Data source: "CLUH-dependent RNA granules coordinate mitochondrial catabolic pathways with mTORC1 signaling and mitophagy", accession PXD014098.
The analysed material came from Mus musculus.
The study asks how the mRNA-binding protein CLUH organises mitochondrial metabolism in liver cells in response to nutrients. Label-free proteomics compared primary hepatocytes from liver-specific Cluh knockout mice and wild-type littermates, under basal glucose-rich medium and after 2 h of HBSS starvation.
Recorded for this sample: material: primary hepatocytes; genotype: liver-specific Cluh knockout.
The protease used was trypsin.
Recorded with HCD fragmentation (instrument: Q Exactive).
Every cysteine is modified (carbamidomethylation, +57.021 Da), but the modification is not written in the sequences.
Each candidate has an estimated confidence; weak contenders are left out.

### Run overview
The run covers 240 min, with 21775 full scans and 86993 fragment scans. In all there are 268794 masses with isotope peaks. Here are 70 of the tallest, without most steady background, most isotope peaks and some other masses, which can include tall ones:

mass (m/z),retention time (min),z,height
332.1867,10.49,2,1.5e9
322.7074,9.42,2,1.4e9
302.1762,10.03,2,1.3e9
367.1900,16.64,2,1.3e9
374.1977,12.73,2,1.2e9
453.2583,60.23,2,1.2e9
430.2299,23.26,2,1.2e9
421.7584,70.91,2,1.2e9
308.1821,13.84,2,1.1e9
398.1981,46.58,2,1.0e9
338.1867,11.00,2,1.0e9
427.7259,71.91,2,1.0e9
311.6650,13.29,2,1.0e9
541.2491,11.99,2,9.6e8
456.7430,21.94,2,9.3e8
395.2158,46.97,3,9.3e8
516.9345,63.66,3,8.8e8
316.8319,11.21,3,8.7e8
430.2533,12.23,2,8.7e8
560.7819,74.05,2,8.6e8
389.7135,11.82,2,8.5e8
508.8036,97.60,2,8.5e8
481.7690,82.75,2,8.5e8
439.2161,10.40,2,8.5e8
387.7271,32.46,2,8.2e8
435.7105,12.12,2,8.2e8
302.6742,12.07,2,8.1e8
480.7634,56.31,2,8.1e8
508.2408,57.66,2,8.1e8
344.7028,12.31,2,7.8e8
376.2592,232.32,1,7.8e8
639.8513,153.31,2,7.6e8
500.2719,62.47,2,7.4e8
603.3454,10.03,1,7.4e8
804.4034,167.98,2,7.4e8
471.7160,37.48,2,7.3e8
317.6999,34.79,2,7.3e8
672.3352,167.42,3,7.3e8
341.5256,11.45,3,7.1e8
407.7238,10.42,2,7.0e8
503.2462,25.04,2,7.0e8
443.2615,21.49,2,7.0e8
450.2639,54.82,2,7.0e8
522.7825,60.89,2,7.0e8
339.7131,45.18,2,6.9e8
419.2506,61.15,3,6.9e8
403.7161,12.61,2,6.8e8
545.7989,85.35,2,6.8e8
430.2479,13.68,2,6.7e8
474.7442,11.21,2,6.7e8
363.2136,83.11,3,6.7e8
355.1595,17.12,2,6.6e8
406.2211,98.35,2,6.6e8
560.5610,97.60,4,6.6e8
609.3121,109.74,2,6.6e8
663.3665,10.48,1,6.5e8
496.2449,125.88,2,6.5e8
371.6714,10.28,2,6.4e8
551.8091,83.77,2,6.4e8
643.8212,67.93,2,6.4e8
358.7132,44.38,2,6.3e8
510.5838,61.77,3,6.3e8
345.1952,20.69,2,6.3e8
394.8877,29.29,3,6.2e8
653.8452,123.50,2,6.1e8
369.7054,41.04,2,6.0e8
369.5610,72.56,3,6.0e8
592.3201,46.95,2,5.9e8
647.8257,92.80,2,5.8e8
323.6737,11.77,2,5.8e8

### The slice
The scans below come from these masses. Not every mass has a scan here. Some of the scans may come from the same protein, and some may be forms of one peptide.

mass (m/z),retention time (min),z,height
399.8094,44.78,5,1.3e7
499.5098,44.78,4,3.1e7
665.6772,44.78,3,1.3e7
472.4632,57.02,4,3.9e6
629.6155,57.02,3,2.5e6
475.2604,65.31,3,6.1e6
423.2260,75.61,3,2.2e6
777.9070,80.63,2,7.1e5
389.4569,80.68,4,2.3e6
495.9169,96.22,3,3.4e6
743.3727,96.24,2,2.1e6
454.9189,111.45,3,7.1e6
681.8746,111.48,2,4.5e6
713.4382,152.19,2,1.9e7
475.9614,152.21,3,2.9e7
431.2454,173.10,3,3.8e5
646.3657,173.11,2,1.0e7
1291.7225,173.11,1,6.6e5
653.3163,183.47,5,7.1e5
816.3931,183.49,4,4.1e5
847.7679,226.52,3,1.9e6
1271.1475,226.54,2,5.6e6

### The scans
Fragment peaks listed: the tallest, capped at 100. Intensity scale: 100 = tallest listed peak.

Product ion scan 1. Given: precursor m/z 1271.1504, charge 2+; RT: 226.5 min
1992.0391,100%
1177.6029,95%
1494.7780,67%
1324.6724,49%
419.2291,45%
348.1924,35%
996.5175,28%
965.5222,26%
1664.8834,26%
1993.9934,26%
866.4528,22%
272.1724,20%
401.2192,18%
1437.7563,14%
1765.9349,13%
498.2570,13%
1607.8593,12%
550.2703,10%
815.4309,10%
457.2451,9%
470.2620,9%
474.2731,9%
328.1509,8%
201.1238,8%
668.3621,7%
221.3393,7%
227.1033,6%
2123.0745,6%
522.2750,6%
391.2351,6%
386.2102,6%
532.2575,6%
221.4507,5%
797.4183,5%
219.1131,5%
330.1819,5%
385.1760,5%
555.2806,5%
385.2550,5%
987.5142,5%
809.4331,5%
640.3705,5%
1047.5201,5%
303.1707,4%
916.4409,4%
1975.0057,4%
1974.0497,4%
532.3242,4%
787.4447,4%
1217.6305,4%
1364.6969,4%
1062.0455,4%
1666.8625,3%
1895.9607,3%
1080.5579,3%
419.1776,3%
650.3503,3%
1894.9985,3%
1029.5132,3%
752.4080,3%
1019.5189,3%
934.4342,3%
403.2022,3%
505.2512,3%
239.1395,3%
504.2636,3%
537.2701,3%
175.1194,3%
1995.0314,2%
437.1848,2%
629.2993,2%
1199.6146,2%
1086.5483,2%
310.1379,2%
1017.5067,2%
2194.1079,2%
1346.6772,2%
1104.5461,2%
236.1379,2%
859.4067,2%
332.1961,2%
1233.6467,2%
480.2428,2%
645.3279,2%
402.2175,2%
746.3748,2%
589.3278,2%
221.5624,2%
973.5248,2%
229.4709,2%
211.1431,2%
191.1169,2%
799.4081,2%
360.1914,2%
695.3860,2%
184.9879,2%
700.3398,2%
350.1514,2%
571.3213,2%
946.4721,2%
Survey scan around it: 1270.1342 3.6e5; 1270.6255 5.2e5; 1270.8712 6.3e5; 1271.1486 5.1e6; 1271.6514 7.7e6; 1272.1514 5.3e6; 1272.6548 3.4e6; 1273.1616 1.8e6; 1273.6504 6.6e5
Peak labels: y1 +R at 175.1194; y2 +P at 272.1724; y3 +L at 385.2550; y4 +F at 532.3242; y5 +Y at 695.3860; y6 +G at 752.4080; y7 +G at 809.4331; y8 +G at 866.4528; y9 +V at 965.5222; y10 +D at 1080.5579; y11 +P at 1177.6029; y12 +F at 1324.6724; y13 +L at 1437.7563; y14 +G at 1494.7780; y15 +I at 1607.8593; y16 +G at 1664.8834; y17 +T at 1765.9349; y19 +PE at 1992.0391; y19²⁺ at 996.5175; y20 +M at 2123.0745; y20²⁺ at 1062.0455; y21 +A at 2194.1079; b2 +SL at 201.1238; b3 +F at 348.1924; b4 +A at 419.2291; b5 +M at 550.2703; b9 at 934.4342; b10 +I at 1047.5201; b11 +G at 1104.5461; b12 +L at 1217.6305; b13 +F at 1364.6969; y19-NH3 at 1975.0057; y19-H2O²⁺ at 987.5142; b3-H2O at 330.1819; b4-H2O at 401.2192; b5-H2O at 532.2575; b8-H2O at 859.4067; b10-H2O at 1029.5132; b12-H2O at 1199.6146; b13-H2O at 1346.6772; a4 at 391.2351; a5 at 522.2750; a10 at 1019.5189; internal-FA-CO at 191.1169; internal-LP at 211.1431; internal-FA at 219.1131; internal-PE at 227.1033; internal-PET-H2O at 310.1379; internal-PET at 328.1509; internal-LFA at 332.1961; internal-FAM at 350.1514; internal-PETG at 385.1760; internal-PETGI at 498.2570; internal-PETGIG at 555.2806
Possible peptides:
1. SLFAMPETGIGLFPDVGGGYFLPR | confident
From: 3-hydroxyisobutyryl-CoA hydrolase, mitochondrial (Hibch, Q8QZS1)

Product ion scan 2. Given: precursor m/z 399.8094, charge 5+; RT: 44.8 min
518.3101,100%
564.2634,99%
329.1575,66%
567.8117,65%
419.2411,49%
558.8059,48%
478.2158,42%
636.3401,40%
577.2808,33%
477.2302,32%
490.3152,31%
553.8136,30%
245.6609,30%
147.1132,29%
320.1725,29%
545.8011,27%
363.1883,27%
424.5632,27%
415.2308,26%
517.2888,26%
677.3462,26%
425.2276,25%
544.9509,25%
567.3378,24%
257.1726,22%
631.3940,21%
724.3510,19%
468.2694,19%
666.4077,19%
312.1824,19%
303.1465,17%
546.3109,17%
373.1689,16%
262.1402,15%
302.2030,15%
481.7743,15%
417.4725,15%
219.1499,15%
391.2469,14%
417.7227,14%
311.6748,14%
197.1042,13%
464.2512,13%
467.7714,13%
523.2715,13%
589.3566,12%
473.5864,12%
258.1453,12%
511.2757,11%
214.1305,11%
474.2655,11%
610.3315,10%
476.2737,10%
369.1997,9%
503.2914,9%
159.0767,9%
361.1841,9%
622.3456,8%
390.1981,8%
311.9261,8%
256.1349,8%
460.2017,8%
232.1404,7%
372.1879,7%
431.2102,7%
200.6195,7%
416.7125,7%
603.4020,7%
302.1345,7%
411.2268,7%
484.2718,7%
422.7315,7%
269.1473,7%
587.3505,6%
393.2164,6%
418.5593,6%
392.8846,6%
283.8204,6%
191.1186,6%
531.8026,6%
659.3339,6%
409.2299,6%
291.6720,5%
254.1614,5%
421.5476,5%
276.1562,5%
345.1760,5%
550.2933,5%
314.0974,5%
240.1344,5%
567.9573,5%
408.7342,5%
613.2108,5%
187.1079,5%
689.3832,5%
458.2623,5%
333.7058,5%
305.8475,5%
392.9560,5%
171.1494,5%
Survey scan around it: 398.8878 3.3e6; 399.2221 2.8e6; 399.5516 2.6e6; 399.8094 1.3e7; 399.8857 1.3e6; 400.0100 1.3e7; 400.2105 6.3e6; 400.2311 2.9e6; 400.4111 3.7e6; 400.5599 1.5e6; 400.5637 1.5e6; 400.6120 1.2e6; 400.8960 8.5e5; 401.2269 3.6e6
Peak labels: y1 +K at 147.1132; y2 +E at 276.1562; y3 +S at 363.1883; y4 +D at 478.2158; y5 +V at 577.2808; y6 +F at 724.3510; y7²⁺ +H at 431.2102; y14³⁺ at 523.2715; b2 +GR at 214.1305; b3 +D at 329.1575; b8²⁺ at 425.2276; b8³⁺ at 283.8204; b9²⁺ +I at 481.7743; b10²⁺ +A at 517.2888; b11²⁺ +T at 567.8117; b12²⁺ +H at 636.3401; b12³⁺ at 424.5632; b13³⁺ +F at 473.5864; b15³⁺ +VD at 544.9509; y2-H2O at 258.1453; y3-H2O at 345.1760; y4-H2O at 460.2017; b2-NH3 at 197.1042; b8-NH3²⁺ at 416.7125; b11-H2O²⁺ at 558.8059; internal-VDS at 302.1345
Possible peptides:
1. GRDVHRAGIATHFVDSEK | confident
From: 3-hydroxyisobutyryl-CoA hydrolase, mitochondrial (Hibch, Q8QZS1)
Another precursor seems to contribute: YRVVLSSQDK [z=3] - y2 at 262.1402; b2 at 320.1725; y3 at 390.1981; b3 at 419.2411; y4 at 477.2302; b4 at 518.3101; y5 at 564.2634; b5 at 631.3940; y6 at 677.3462

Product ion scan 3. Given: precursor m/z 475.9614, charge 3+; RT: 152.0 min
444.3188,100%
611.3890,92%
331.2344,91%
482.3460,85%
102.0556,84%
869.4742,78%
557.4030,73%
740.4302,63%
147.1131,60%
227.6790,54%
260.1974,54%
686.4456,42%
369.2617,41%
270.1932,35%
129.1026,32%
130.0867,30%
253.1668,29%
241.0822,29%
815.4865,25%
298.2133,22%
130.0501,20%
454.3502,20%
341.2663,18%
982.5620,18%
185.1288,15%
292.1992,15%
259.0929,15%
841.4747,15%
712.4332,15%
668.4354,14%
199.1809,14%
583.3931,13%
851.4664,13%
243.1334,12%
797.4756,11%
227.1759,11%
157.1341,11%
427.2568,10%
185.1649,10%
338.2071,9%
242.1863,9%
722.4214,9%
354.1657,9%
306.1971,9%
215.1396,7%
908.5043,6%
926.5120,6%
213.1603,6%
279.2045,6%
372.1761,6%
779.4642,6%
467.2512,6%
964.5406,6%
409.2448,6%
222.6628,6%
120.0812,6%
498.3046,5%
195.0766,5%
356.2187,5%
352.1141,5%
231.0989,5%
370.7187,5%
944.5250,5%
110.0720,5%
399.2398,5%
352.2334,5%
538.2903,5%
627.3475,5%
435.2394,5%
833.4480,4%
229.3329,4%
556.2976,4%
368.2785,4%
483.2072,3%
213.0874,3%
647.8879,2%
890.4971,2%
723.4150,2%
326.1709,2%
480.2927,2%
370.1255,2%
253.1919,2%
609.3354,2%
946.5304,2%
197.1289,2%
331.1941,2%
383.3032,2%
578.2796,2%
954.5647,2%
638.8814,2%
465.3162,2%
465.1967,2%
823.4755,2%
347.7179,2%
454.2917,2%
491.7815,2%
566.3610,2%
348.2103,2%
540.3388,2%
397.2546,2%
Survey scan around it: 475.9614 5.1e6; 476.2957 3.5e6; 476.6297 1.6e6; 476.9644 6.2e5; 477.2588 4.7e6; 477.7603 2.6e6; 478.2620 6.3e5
Peak labels: y1 +K at 147.1131; y2 +L at 260.1974; y3 +A at 331.2344; y4 +L at 444.3188; y4²⁺ at 222.6628; y5 +L at 557.4030; y5²⁺ at 279.2045; y6 +E at 686.4456; y7 +E at 815.4865; y8 +E at 944.5250; b2 +LR at 270.1932; b3 +V at 369.2617; b4 +L at 482.3460; b5 +E at 611.3890; b5²⁺ at 306.1971; b6 +E at 740.4302; b6²⁺ at 370.7187; b7 +E at 869.4742; b7²⁺ at 435.2394; b8 +L at 982.5620; b8²⁺ at 491.7815; y1-H2O at 129.1026; y1-NH3 at 130.0867; y2-H2O at 242.1863; y6-H2O at 668.4354; y7-H2O at 797.4756; y7-H2O²⁺ at 399.2398; y8-H2O at 926.5120; y11-H2O²⁺ at 647.8879; b2-NH3 at 253.1668; b3-NH3 at 352.2334; b4-NH3 at 465.3162; b6-H2O at 722.4214; b7-H2O at 851.4664; b8-H2O at 964.5406; a3 at 341.2663; a4 at 454.3502; a5 at 583.3931; a6 at 712.4332; a7 at 841.4747; a8 at 954.5647; internal-LA-CO at 157.1341; internal-LA at 185.1288; internal-VL-CO at 185.1649; internal-LL-CO at 199.1809; internal-VL at 213.1603; internal-LE-CO at 215.1396; internal-LL at 227.1759; internal-EE-CO at 231.0989; internal-EE-H2O at 241.0822; internal-LE at 243.1334; internal-EE at 259.0929; internal-LLA at 298.2133; internal-ELL-H2O at 338.2071; internal-LEE-H2O at 354.1657; internal-ELL at 356.2187; internal-LEE at 372.1761; internal-ELLA at 427.2568; internal-RVLE at 498.3046; imm E at 102.0556
Possible peptides:
1. LRVLEEELLALK | confident
From: 3-hydroxyisobutyryl-CoA hydrolase, mitochondrial (Hibch, Q8QZS1)

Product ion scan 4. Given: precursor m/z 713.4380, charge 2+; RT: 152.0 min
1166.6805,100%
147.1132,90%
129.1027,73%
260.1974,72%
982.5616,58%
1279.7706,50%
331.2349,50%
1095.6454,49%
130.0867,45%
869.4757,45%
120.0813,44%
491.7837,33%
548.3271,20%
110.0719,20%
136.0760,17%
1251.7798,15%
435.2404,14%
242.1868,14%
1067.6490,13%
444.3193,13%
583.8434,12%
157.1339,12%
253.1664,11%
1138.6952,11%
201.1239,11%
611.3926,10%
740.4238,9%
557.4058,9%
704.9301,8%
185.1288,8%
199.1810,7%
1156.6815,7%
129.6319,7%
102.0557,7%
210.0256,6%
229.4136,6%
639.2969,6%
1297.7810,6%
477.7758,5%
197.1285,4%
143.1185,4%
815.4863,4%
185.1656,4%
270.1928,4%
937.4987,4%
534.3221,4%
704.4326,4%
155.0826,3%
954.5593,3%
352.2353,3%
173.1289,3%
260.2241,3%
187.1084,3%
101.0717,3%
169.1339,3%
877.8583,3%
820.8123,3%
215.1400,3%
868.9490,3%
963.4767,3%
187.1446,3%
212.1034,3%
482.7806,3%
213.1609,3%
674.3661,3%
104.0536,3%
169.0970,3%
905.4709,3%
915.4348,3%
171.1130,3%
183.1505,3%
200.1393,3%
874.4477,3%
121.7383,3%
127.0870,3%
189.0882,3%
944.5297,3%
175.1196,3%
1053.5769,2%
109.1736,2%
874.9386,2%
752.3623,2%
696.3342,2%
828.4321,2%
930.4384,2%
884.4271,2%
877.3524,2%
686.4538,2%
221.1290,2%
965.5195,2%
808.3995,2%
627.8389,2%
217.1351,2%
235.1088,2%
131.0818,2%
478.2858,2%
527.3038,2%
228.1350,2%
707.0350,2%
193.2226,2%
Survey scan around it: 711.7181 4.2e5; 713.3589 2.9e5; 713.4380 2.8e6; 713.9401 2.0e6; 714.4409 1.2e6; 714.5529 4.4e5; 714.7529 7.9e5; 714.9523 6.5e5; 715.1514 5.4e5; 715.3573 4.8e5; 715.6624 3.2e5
Same neutral mass as scan 3, at another charge and at about the same time. The peaks in common include scan 3's y1, y2, y3, y4, y5, y6, y7 and y8.
Peak labels: y1 +K at 147.1132; y2 +L at 260.1974; y3 +A at 331.2349; y4 +L at 444.3193; y5 +L at 557.4058; y6 +E at 686.4538; y7 +E at 815.4863; y8 +E at 944.5297; y10 +VL at 1156.6815; b2 +LR at 270.1928; b5 +VLE at 611.3926; b6 +E at 740.4238; b7 +E at 869.4757; b7²⁺ at 435.2404; b8 +L at 982.5616; b8²⁺ at 491.7837; b9 +L at 1095.6454; b9²⁺ at 548.3271; b10 +A at 1166.6805; b10²⁺ at 583.8434; b11 +L at 1279.7706; y1-H2O at 129.1027; y1-NH3 at 130.0867; y2-H2O at 242.1868; b2-NH3 at 253.1664; b3-NH3 at 352.2353; b8-H2O²⁺ at 482.7806; a8 at 954.5593; a9 at 1067.6490; p-H2O²⁺ at 704.4326; p-NH3²⁺ at 704.9301; internal-LA-CO at 157.1339; internal-LA at 185.1288; internal-VL-CO at 185.1656; internal-VL at 213.1609; imm E at 102.0557
Possible peptides:
1. LRVLEEELLALK | confident
From: 3-hydroxyisobutyryl-CoA hydrolase, mitochondrial (Hibch, Q8QZS1)

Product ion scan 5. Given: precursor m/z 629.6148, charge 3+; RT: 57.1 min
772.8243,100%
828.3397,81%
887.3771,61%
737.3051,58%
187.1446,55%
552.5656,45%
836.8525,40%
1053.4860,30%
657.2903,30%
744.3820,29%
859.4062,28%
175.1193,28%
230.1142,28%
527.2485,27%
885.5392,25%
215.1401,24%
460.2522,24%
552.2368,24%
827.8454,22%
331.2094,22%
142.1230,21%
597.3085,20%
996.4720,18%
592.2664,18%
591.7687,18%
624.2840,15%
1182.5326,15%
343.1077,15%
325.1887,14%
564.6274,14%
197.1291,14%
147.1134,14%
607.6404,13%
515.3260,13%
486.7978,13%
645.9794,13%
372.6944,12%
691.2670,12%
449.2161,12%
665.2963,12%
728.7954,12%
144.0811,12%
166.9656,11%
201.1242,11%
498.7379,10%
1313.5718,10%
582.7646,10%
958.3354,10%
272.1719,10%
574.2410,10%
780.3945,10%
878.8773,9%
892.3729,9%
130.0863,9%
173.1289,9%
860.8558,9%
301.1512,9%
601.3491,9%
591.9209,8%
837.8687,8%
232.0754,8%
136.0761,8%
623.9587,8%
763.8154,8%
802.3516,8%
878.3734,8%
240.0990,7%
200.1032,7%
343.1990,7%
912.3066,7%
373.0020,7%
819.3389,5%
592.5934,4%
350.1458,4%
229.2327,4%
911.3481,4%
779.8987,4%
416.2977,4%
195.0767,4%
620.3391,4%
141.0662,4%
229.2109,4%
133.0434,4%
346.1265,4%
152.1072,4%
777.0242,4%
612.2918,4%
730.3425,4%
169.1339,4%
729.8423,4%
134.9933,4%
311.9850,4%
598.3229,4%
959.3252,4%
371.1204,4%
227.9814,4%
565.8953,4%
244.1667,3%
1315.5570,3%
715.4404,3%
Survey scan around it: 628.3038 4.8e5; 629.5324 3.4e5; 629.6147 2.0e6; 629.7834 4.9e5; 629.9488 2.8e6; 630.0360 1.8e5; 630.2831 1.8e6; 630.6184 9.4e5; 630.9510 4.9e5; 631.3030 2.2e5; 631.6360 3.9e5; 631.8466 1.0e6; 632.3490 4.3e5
Peak labels: y1 +R at 175.1193; y3 +GV at 331.2094; y4 +E at 460.2522; y5 +H at 597.3085; y6 +F at 744.3820; y6²⁺ at 372.6944; y7 +D at 859.4062; y8 +H at 996.4720; y8²⁺ at 498.7379; y9 +G at 1053.4860; y9²⁺ at 527.2485; y10 +E at 1182.5326; y10²⁺ at 591.7687; y11 +M at 1313.5718; y11²⁺ at 657.2903; y12²⁺ +C at 737.3051; y13²⁺ +A at 772.8243; y14²⁺ +Q at 836.8525; y15²⁺ +T at 887.3771; y15³⁺ at 591.9209; b2 +IT at 215.1401; b3 +Q at 343.1990; y10-H2O²⁺ at 582.7646; y12-NH3²⁺ at 728.7954; y13-H2O²⁺ at 763.8154; y14-H2O²⁺ at 827.8454; y14-NH3²⁺ at 828.3397; y15-H2O²⁺ at 878.3734; b2-H2O at 197.1291; b3-H2O at 325.1887; a2 at 187.1446; internal-QA at 200.1032; internal-TQ at 230.1142; internal-AC at 232.0754; internal-TQA at 301.1512; imm C(cam) at 133.0434; y10²⁺ iso1 at 592.2664; y15-H2O²⁺ iso1 at 878.8773
Possible peptides:
1. ITQACMEGHDFHEGVR | confident
From: 3-hydroxyisobutyryl-CoA hydrolase, mitochondrial (Hibch, Q8QZS1)

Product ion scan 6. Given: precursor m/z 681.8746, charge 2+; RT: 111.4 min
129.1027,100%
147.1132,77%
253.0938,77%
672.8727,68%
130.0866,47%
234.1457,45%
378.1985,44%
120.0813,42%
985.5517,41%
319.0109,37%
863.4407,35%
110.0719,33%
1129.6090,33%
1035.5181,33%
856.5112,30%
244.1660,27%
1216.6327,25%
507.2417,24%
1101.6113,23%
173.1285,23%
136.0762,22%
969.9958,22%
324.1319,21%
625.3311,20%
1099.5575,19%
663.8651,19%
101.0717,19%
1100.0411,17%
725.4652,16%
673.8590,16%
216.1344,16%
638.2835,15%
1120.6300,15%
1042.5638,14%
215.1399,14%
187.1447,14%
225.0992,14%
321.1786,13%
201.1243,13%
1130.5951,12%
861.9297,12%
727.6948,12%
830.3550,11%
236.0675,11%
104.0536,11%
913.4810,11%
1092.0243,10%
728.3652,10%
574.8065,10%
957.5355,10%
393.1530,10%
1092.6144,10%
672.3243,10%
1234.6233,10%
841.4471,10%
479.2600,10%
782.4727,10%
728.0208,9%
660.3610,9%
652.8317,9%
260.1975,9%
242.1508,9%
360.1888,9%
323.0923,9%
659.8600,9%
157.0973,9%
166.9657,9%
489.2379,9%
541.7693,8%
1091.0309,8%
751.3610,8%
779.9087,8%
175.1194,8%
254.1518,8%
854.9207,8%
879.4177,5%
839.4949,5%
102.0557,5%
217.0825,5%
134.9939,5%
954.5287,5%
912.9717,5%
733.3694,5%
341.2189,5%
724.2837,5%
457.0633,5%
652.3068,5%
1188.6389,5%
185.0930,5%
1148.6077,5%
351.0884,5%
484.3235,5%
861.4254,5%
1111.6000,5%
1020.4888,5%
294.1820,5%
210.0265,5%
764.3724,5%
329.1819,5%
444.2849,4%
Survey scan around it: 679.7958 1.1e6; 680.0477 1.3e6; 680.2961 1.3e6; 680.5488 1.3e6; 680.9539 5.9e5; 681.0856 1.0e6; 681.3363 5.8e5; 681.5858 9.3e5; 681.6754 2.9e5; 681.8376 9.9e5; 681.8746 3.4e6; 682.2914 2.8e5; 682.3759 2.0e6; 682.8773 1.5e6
Peak labels: y1 +K at 147.1132; y2 +S at 234.1457; y3 +S at 321.1786; y4 +G at 378.1985; y5 +E at 507.2417; y6 +M at 638.2835; y7 +L at 751.3610; y8 +Q at 879.4177; y9 +R at 1035.5181; y10 +L at 1148.6077; y10²⁺ at 574.8065; y11²⁺ +T at 625.3311; b2 +IT at 215.1399; b4 +LR at 484.3235; b6 +QL at 725.4652; b7 +M at 856.5112; b8 +E at 985.5517; b9 +G at 1042.5638; b10 +S at 1129.6090; b11 +S at 1216.6327; y1-H2O at 129.1027; y1-NH3 at 130.0866; y2-H2O at 216.1344; y4-H2O at 360.1888; y5-H2O at 489.2379; y7-H2O at 733.3694; y8-H2O at 861.4254; y10-H2O at 1130.5951; b7-NH3 at 839.4949; b10-H2O at 1111.6000; a2 at 187.1447; a10 at 1101.6113; a11 at 1188.6389; p-H2O²⁺ at 672.8727; internal-QL at 242.1508; imm Q at 101.0717; imm E at 102.0557; imm M at 104.0536
Possible peptides:
1. ITLRQLMEGSSK | confident
From: 3-hydroxyisobutyryl-CoA hydrolase, mitochondrial (Hibch, Q8QZS1)

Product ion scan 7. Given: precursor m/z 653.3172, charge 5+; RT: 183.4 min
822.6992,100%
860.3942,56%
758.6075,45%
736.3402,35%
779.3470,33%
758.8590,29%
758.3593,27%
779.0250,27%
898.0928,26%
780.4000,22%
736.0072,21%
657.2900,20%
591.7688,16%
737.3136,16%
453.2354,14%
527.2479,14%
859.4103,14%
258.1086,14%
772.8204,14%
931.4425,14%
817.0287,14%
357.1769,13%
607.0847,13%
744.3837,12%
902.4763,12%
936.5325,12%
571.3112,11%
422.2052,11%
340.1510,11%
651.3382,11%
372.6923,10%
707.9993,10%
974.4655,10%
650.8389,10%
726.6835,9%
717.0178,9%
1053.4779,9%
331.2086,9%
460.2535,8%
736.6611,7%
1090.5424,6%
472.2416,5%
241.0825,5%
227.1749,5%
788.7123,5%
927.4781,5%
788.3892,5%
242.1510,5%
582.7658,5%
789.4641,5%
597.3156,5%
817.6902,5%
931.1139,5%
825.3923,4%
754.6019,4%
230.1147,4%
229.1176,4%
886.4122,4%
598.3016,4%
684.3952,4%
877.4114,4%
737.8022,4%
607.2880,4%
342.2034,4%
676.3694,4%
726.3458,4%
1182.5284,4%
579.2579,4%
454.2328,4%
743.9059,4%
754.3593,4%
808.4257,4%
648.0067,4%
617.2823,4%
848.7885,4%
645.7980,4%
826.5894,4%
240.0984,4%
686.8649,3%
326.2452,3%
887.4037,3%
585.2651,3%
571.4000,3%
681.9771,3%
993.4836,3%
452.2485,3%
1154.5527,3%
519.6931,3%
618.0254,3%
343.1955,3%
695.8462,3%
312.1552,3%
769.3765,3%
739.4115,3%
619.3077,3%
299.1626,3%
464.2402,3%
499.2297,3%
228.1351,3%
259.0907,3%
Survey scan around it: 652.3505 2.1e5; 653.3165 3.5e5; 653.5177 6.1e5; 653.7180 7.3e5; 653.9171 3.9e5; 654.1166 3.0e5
Compared with scan 5, this peptide measures about 1375.73 Da heavier. The peaks in common include that scan's y7, y9, y9²⁺, y10, y10²⁺, y11²⁺, y12²⁺ and y13²⁺.
Peak labels: y3 +GVR at 331.2086; y4 +E at 460.2535; y5 +H at 597.3156; y5²⁺ at 299.1626; y6 +F at 744.3837; y6²⁺ at 372.6923; y7 +D at 859.4103; y9 +GH at 1053.4779; y9²⁺ at 527.2479; y10 +E at 1182.5284; y10²⁺ at 591.7688; y11²⁺ +M at 657.2900; y12²⁺ +C at 737.3136; y13²⁺ +A at 772.8204; y18³⁺ at 736.0072; y19³⁺ +E at 779.0250; y20³⁺ +M at 822.6992; y21³⁺ +I at 860.3942; y22³⁺ +L at 898.0928; y23³⁺ +V at 931.1139; b3 +TLQ at 343.1955; b4 +E at 472.2416; b5 +V at 571.3112; b6 +L at 684.3952; y10-H2O²⁺ at 582.7658; b4-H2O at 454.2328; internal-LI at 227.1749; internal-EV at 229.1176; internal-TQ at 230.1147; internal-QE-H2O at 240.0984; internal-LQ at 242.1510; internal-QE at 258.1086; internal-VLI at 326.2452; internal-EVL at 342.2034; internal-QEV at 357.1769; y18³⁺ iso1 at 736.3402; y23³⁺ iso1 at 931.4425
Possible peptides:
1. TLQEVLIMEYRITQACMEGHDFHEGVR | confident
From: 3-hydroxyisobutyryl-CoA hydrolase, mitochondrial (Hibch, Q8QZS1)

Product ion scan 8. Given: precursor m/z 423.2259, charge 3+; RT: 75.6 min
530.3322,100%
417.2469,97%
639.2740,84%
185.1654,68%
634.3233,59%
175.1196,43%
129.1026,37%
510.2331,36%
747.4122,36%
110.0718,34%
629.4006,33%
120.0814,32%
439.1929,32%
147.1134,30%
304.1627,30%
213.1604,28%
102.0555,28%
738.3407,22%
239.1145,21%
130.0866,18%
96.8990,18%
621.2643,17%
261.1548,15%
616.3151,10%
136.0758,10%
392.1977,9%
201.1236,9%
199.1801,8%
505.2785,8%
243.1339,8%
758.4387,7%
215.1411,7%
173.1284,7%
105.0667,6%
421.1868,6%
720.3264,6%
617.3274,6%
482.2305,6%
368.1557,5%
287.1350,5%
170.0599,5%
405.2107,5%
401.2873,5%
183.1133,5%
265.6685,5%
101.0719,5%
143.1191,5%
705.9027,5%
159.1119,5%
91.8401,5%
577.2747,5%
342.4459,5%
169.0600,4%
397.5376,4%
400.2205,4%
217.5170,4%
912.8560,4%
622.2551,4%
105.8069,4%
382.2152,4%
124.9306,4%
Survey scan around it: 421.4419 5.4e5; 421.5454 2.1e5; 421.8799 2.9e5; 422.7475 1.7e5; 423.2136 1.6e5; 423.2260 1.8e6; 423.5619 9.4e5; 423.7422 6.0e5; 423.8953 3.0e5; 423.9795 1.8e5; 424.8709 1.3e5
Peak labels: y1 +R at 175.1196; y2 +E at 304.1627; y3 +L at 417.2469; y4 +L at 530.3322; y4²⁺ at 265.6685; y5 +V at 629.4006; y6 +E at 758.4387; b2 +HT at 239.1145; b3 +E at 368.1557; b4 +A at 439.1929; b5 +A at 510.2331; b6 +E at 639.2740; b7 +V at 738.3407; y2-NH3 at 287.1350; y3-NH3 at 400.2205; b4-H2O at 421.1868; b6-H2O at 621.2643; b7-H2O at 720.3264; internal-VL-CO at 185.1654; internal-VL at 213.1604; internal-LE-CO at 215.1411; internal-LE at 243.1339; imm E at 102.0555; imm H at 110.0718
Possible peptides:
1. HTEAAEVLLER | confident
From: 3-hydroxyisobutyryl-CoA hydrolase, mitochondrial (Hibch, Q8QZS1)

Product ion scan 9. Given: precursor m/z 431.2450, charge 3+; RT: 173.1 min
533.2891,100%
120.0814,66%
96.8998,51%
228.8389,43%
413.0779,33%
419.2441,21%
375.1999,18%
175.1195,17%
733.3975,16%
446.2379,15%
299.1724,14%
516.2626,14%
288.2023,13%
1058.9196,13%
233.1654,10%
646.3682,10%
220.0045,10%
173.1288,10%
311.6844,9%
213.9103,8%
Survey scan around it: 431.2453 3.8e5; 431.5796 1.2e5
Peak labels: y1 +R at 175.1195; y2 +I at 288.2023; y3 +M at 419.2441; y4 +N at 533.2891; y6 +SL at 733.3975; b3 +FLN at 375.1999; b4 +A at 446.2379; b6 +LS at 646.3682; y4-NH3 at 516.2626; a2 at 233.1654; internal-LNA at 299.1724; imm F at 120.0814
Possible peptides:
1. FLNALSLNMIR | confident
From: 3-hydroxyisobutyryl-CoA hydrolase, mitochondrial (Hibch, Q8QZS1)

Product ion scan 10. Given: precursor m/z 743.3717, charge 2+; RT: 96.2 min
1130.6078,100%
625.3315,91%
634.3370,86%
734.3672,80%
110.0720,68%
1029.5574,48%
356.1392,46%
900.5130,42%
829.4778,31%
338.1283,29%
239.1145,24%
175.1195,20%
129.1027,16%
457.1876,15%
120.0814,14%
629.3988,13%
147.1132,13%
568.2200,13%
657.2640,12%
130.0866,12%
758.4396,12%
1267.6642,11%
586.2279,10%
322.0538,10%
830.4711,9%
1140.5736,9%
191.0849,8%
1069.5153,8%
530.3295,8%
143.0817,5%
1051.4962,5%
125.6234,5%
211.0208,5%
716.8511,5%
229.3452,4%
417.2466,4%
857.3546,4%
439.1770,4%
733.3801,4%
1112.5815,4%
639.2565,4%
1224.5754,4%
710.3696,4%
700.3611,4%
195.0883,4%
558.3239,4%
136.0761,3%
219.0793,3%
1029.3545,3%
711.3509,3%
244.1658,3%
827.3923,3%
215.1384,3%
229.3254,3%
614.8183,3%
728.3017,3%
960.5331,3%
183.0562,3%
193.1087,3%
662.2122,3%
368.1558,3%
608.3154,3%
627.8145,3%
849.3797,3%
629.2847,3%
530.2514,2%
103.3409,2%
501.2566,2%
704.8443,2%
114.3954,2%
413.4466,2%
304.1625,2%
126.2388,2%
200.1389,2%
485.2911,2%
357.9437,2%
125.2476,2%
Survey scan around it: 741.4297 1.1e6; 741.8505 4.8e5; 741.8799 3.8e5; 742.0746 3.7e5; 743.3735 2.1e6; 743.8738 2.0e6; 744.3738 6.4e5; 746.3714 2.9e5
Against scan 8, the neutral mass is about 218.07 Da heavier. Recurring here: scan 8's y1, y2, y3, y4, y5 and y6. Shifted by that mass: scan 8's b2 to 457.1876 (b4 here), b3 to 586.2279 (b5 here), b4 to 657.2640 (b6 here), b5 to 728.3017 (b7 here), b6 to 857.3546 (b8 here).
Peak labels: y1 +R at 175.1195; y2 +E at 304.1625; y3 +L at 417.2466; y4 +L at 530.3295; y5 +V at 629.3988; y6 +E at 758.4396; y7 +A at 829.4778; y8 +A at 900.5130; y9 +E at 1029.5574; y10 +T at 1130.6078; y11 +H at 1267.6642; y11²⁺ at 634.3370; b2 +SM at 219.0793; b3 +H at 356.1392; b4 +T at 457.1876; b5 +E at 586.2279; b6 +A at 657.2640; b7 +A at 728.3017; b8 +E at 857.3546; y10-H2O at 1112.5815; y11-H2O²⁺ at 625.3315; b3-H2O at 338.1283; b4-H2O at 439.1770; b5-H2O at 568.2200; b6-H2O at 639.2565; b10-H2O at 1051.4962; a2 at 191.0849; p-H2O²⁺ at 734.3672; internal-AA at 143.0817; internal-HT at 239.1145; internal-HTE at 368.1558; imm H at 110.0720
Possible peptides:
1. SMHTEAAEVLLER | confident
From: 3-hydroxyisobutyryl-CoA hydrolase, mitochondrial (Hibch, Q8QZS1)

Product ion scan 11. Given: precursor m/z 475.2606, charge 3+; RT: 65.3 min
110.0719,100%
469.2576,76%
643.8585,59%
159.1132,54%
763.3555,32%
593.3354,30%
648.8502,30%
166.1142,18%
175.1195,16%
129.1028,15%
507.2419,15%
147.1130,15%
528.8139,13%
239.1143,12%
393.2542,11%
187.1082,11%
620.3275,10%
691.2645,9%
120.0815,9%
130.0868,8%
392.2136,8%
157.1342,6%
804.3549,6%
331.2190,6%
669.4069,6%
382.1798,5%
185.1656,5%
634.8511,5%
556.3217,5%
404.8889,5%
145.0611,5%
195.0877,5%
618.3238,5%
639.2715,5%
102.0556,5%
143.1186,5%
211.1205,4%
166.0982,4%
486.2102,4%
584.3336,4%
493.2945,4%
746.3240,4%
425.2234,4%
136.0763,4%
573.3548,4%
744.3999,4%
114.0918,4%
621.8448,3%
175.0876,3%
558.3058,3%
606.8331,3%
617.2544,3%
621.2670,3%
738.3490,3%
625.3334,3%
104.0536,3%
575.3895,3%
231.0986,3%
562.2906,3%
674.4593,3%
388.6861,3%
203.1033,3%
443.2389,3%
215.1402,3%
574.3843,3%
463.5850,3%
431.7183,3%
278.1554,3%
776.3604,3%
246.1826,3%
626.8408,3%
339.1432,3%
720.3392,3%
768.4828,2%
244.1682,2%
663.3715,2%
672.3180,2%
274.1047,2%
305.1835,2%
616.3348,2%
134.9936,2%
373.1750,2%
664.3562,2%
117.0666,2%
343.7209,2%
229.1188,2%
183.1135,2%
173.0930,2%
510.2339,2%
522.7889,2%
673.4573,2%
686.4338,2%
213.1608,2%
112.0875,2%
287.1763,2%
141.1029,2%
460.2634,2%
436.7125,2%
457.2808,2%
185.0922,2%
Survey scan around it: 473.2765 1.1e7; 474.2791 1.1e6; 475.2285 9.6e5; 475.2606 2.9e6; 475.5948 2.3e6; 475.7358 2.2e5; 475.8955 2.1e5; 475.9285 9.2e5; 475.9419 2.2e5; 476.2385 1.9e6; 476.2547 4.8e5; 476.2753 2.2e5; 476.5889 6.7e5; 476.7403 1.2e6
Against scan 8, the neutral mass is about 156.10 Da heavier. Recurring here: scan 8's b2, b5, b6, b7 and y1. Shifted by that mass, divided by the ion's charge: scan 8's y2 to 460.2634 (y3 here), y3 to 573.3548 (y4 here), y4 to 686.4338 (y5 here), y4²⁺ to 343.7209 (y5²⁺ here).
Peak labels: y1 +R at 175.1195; y2 +R at 331.2190; y2²⁺ at 166.1142; y3 +E at 460.2634; y4 +L at 573.3548; y4²⁺ at 287.1763; y5 +L at 686.4338; y5²⁺ at 343.7209; y6²⁺ +V at 393.2542; y8²⁺ +AE at 493.2945; y9²⁺ +A at 528.8139; y10²⁺ +E at 593.3354; y11²⁺ +T at 643.8585; b2 +HT at 239.1143; b5 +EAA at 510.2339; b6 +E at 639.2715; b7 +V at 738.3490; b11²⁺ at 625.3334; y3-NH3 at 443.2389; y4-NH3 at 556.3217; y5-NH3 at 669.4069; y6-NH3 at 768.4828; y10-H2O²⁺ at 584.3336; y11-H2O²⁺ at 634.8511; b6-H2O at 621.2670; b7-H2O at 720.3392; a2 at 211.1205; p-H2O³⁺ at 469.2576; internal-VL-CO at 185.1656; internal-TE-CO at 203.1033; internal-VL at 213.1608; internal-EV at 229.1188; internal-TE at 231.0986; internal-TEAA at 373.1750; imm E at 102.0556; imm H at 110.0719; imm R-NH3 at 112.0875
Possible peptides:
1. HTEAAEVLLERR | confident
From: 3-hydroxyisobutyryl-CoA hydrolase, mitochondrial (Hibch, Q8QZS1)

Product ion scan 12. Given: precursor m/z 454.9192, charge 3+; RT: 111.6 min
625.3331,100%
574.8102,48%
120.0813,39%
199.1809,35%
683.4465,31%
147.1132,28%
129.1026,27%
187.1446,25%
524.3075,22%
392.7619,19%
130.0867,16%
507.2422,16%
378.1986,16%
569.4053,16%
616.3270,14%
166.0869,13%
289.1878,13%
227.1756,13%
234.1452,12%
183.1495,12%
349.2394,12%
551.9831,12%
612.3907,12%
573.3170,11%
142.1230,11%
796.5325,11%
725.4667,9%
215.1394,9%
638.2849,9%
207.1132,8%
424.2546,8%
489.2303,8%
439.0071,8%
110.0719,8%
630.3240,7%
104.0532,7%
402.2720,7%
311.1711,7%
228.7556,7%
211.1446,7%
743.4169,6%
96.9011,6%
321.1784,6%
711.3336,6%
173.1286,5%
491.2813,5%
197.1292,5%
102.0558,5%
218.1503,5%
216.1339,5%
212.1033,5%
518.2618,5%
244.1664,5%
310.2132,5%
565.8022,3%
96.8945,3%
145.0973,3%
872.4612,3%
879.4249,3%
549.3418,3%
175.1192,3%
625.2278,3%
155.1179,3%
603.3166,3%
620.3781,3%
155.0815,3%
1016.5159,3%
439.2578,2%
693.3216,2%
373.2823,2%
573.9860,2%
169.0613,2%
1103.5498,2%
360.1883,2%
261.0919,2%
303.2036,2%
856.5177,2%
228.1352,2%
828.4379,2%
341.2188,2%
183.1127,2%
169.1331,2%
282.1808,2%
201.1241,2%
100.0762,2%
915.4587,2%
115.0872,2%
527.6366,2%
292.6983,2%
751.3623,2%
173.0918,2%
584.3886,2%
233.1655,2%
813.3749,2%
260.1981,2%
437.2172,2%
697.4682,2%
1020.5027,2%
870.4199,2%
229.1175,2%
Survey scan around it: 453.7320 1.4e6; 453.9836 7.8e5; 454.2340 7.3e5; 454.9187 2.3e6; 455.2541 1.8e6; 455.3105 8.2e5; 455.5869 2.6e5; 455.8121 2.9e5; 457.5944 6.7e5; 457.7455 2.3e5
Same neutral mass as scan 6, in a different charge state and at about the same time. Shared peaks include scan 6's y3, y4, y5, y6, y7, y8, y10²⁺ and y11²⁺.
Peak labels: y1 +K at 147.1132; y2 +S at 234.1452; y3 +S at 321.1784; y4 +G at 378.1986; y5 +E at 507.2422; y6 +M at 638.2849; y7 +L at 751.3623; y8 +Q at 879.4249; y9²⁺ +R at 518.2618; y10²⁺ +L at 574.8102; y11²⁺ +T at 625.3331; b2 +IT at 215.1394; b5 +LRQ at 612.3907; b6 +L at 725.4667; b7 +M at 856.5177; y1-H2O at 129.1026; y1-NH3 at 130.0867; y2-H2O at 216.1339; y4-H2O at 360.1883; y5-H2O at 489.2303; y10-H2O²⁺ at 565.8022; y11-H2O²⁺ at 616.3270; b2-H2O at 197.1292; b3-H2O at 310.2132; a2 at 187.1446; a5 at 584.3886; a6 at 697.4682; internal-ME at 261.0919; imm E at 102.0558; imm M at 104.0532
Possible peptides:
1. ITLRQLMEGSSK | confident
From: 3-hydroxyisobutyryl-CoA hydrolase, mitochondrial (Hibch, Q8QZS1)

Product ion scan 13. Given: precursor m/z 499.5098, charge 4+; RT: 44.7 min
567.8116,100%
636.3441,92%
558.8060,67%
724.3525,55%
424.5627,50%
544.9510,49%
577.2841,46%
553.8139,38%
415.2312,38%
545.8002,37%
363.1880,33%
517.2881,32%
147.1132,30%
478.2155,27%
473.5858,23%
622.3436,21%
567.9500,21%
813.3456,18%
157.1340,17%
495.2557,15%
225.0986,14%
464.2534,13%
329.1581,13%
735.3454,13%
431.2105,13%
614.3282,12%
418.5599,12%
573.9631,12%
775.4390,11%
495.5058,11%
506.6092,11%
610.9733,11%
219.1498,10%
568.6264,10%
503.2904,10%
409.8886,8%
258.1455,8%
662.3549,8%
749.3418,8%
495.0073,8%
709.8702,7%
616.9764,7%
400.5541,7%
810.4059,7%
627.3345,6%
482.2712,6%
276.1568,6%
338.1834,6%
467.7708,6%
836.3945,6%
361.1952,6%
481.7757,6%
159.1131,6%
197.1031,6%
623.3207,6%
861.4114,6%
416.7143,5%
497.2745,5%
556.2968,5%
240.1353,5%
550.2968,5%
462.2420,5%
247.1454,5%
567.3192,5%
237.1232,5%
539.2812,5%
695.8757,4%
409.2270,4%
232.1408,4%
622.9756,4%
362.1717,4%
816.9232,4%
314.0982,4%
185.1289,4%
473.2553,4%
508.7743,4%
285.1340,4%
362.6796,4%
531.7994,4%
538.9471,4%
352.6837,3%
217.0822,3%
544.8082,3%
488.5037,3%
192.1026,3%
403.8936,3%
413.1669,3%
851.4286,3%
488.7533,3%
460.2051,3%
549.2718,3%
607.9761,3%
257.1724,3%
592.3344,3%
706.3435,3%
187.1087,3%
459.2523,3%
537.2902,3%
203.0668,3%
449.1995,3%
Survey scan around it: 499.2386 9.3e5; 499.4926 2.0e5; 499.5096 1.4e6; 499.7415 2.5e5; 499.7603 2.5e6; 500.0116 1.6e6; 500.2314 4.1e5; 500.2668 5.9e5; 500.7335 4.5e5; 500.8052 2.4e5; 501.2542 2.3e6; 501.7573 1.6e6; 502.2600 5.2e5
Same neutral mass as scan 2, in a different charge state and at about the same time. Shared peaks include scan 2's b15³⁺, y1, y2, y3, y4, y5, y6 and y7²⁺.
Peak labels: y1 +K at 147.1132; y2 +E at 276.1568; y3 +S at 363.1880; y4 +D at 478.2155; y5 +V at 577.2841; y6 +F at 724.3525; y6²⁺ at 362.6796; y7 +H at 861.4114; y7²⁺ at 431.2105; y15³⁺ at 556.2968; b3 +GRD at 329.1581; b6²⁺ +VHR at 361.1952; b10²⁺ at 517.2881; b11²⁺ +T at 567.8116; b12²⁺ +H at 636.3441; b12³⁺ at 424.5627; b13²⁺ +F at 709.8702; b13³⁺ at 473.5858; b14³⁺ +V at 506.6092; b15²⁺ +D at 816.9232; b15³⁺ at 544.9510; b16³⁺ +S at 573.9631; b17³⁺ +E at 616.9764; y2-H2O at 258.1455; y4-H2O at 460.2051; y6-H2O at 706.3435; b2-NH3 at 197.1031; b6-NH3²⁺ at 352.6837; b8-NH3²⁺ at 416.7143; b9-NH3²⁺ at 473.2553; b10-NH3²⁺ at 508.7743; b11-H2O²⁺ at 558.8060; b12-H2O²⁺ at 627.3345; b16-H2O²⁺ at 851.4286; p-H2O⁴⁺ at 495.0073; p-NH3⁴⁺ at 495.2557; internal-IA-CO at 157.1340; internal-IA at 185.1289; internal-DS at 203.0668; internal-SE at 217.0822; internal-FV-CO at 219.1498; internal-FV at 247.1454; internal-HF at 285.1340; internal-FVD at 362.1717; p-NH3⁴⁺ iso1 at 495.5058
Possible peptides:
1. GRDVHRAGIATHFVDSEK | confident
From: 3-hydroxyisobutyryl-CoA hydrolase, mitochondrial (Hibch, Q8QZS1)

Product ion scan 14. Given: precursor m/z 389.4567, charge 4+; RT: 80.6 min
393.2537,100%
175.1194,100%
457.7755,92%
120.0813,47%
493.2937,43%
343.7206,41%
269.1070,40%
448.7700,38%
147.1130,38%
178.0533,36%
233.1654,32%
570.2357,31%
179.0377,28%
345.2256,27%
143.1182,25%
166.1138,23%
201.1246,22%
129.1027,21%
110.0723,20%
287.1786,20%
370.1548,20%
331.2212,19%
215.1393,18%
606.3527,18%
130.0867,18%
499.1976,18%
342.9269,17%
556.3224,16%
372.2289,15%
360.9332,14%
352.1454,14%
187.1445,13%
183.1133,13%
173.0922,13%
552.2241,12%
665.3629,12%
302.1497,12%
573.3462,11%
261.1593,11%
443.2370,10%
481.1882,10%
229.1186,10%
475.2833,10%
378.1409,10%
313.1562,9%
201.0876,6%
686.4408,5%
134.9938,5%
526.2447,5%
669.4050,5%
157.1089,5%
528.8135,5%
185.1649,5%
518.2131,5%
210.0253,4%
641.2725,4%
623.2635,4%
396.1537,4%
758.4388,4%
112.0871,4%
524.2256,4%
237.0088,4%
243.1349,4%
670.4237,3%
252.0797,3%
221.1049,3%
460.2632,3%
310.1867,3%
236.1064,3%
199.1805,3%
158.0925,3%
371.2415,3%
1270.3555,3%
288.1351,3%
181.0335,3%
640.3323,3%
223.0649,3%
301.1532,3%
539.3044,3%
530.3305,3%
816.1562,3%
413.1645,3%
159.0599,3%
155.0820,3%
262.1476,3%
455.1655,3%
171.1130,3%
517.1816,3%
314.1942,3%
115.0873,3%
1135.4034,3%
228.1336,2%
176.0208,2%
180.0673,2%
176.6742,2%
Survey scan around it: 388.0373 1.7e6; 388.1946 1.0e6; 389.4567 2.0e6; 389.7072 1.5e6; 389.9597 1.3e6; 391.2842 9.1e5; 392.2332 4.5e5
Against scan 11, this peptide measures about 131.04 Da heavier. Recurring here: that scan's y2²⁺, y3, y4, y4²⁺, y5²⁺, y6²⁺, y8²⁺ and y9²⁺. Moved by the same mass: that scan's b2 to 370.1548 (b3 here), b5 to 641.2725 (b6 here).
Peak labels: y1 +R at 175.1194; y2 +R at 331.2212; y2²⁺ at 166.1138; y3 +E at 460.2632; y4 +L at 573.3462; y4²⁺ at 287.1786; y5²⁺ +L at 343.7206; y6²⁺ +V at 393.2537; y7²⁺ +E at 457.7755; y8²⁺ +A at 493.2937; y9²⁺ +A at 528.8135; b2 +MH at 269.1070; b3 +T at 370.1548; b4 +E at 499.1976; b5 +A at 570.2357; b6 +A at 641.2725; y1-H2O at 157.1089; y1-NH3 at 158.0925; y2-NH3 at 314.1942; y3-NH3 at 443.2370; y4-NH3 at 556.3224; y5-NH3 at 669.4050; y7-H2O²⁺ at 448.7700; b3-H2O at 352.1454; b4-H2O at 481.1882; b5-H2O at 552.2241; b6-H2O at 623.2635; internal-EA-CO at 173.0922; internal-EA at 201.0876; internal-EV-CO at 201.1246; internal-LE-CO at 215.1393; internal-EV at 229.1186; internal-LE at 243.1349; imm H at 110.0723; imm R-NH3 at 112.0871
Possible peptides:
1. MHTEAAEVLLERR | confident
From: 3-hydroxyisobutyryl-CoA hydrolase, mitochondrial (Hibch, Q8QZS1)

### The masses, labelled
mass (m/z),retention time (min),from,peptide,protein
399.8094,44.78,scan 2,GRDVHRAGIATHFVDSEK,Hibch
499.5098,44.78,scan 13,GRDVHRAGIATHFVDSEK,Hibch
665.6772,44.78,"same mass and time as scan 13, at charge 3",GRDVHRAGIATHFVDSEK,Hibch
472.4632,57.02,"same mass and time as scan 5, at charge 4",ITQACMEGHDFHEGVR,Hibch
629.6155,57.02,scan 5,ITQACMEGHDFHEGVR,Hibch
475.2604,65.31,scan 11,HTEAAEVLLERR,Hibch
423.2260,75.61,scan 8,HTEAAEVLLER,Hibch
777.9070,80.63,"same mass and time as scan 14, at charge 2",MHTEAAEVLLERR,Hibch
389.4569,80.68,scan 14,MHTEAAEVLLERR,Hibch
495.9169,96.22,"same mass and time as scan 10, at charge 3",SMHTEAAEVLLER,Hibch
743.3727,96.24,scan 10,SMHTEAAEVLLER,Hibch
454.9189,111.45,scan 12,ITLRQLMEGSSK,Hibch
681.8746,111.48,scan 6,ITLRQLMEGSSK,Hibch
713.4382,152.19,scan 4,LRVLEEELLALK,Hibch
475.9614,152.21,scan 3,LRVLEEELLALK,Hibch
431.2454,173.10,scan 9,FLNALSLNMIR,Hibch
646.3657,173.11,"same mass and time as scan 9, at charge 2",FLNALSLNMIR,Hibch
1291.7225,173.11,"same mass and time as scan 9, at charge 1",FLNALSLNMIR,Hibch
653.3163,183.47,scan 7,TLQEVLIMEYRITQACMEGHDFHEGVR,Hibch
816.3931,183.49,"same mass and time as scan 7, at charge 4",TLQEVLIMEYRITQACMEGHDFHEGVR,Hibch
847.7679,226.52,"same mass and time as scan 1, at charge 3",SLFAMPETGIGLFPDVGGGYFLPR,Hibch
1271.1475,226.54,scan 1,SLFAMPETGIGLFPDVGGGYFLPR,Hibch

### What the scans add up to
- Scans 1, 2, 3, 4, 5, 6, 7, 8, 9, 10, 11, 12, 13 and 14: 11 peptides of 3-hydroxyisobutyryl-CoA hydrolase, mitochondrial (Hibch, Q8QZS1). These scans cover residues 29-42, 55-65, 162-185, 203-232 and 308-346 of its 385 residues.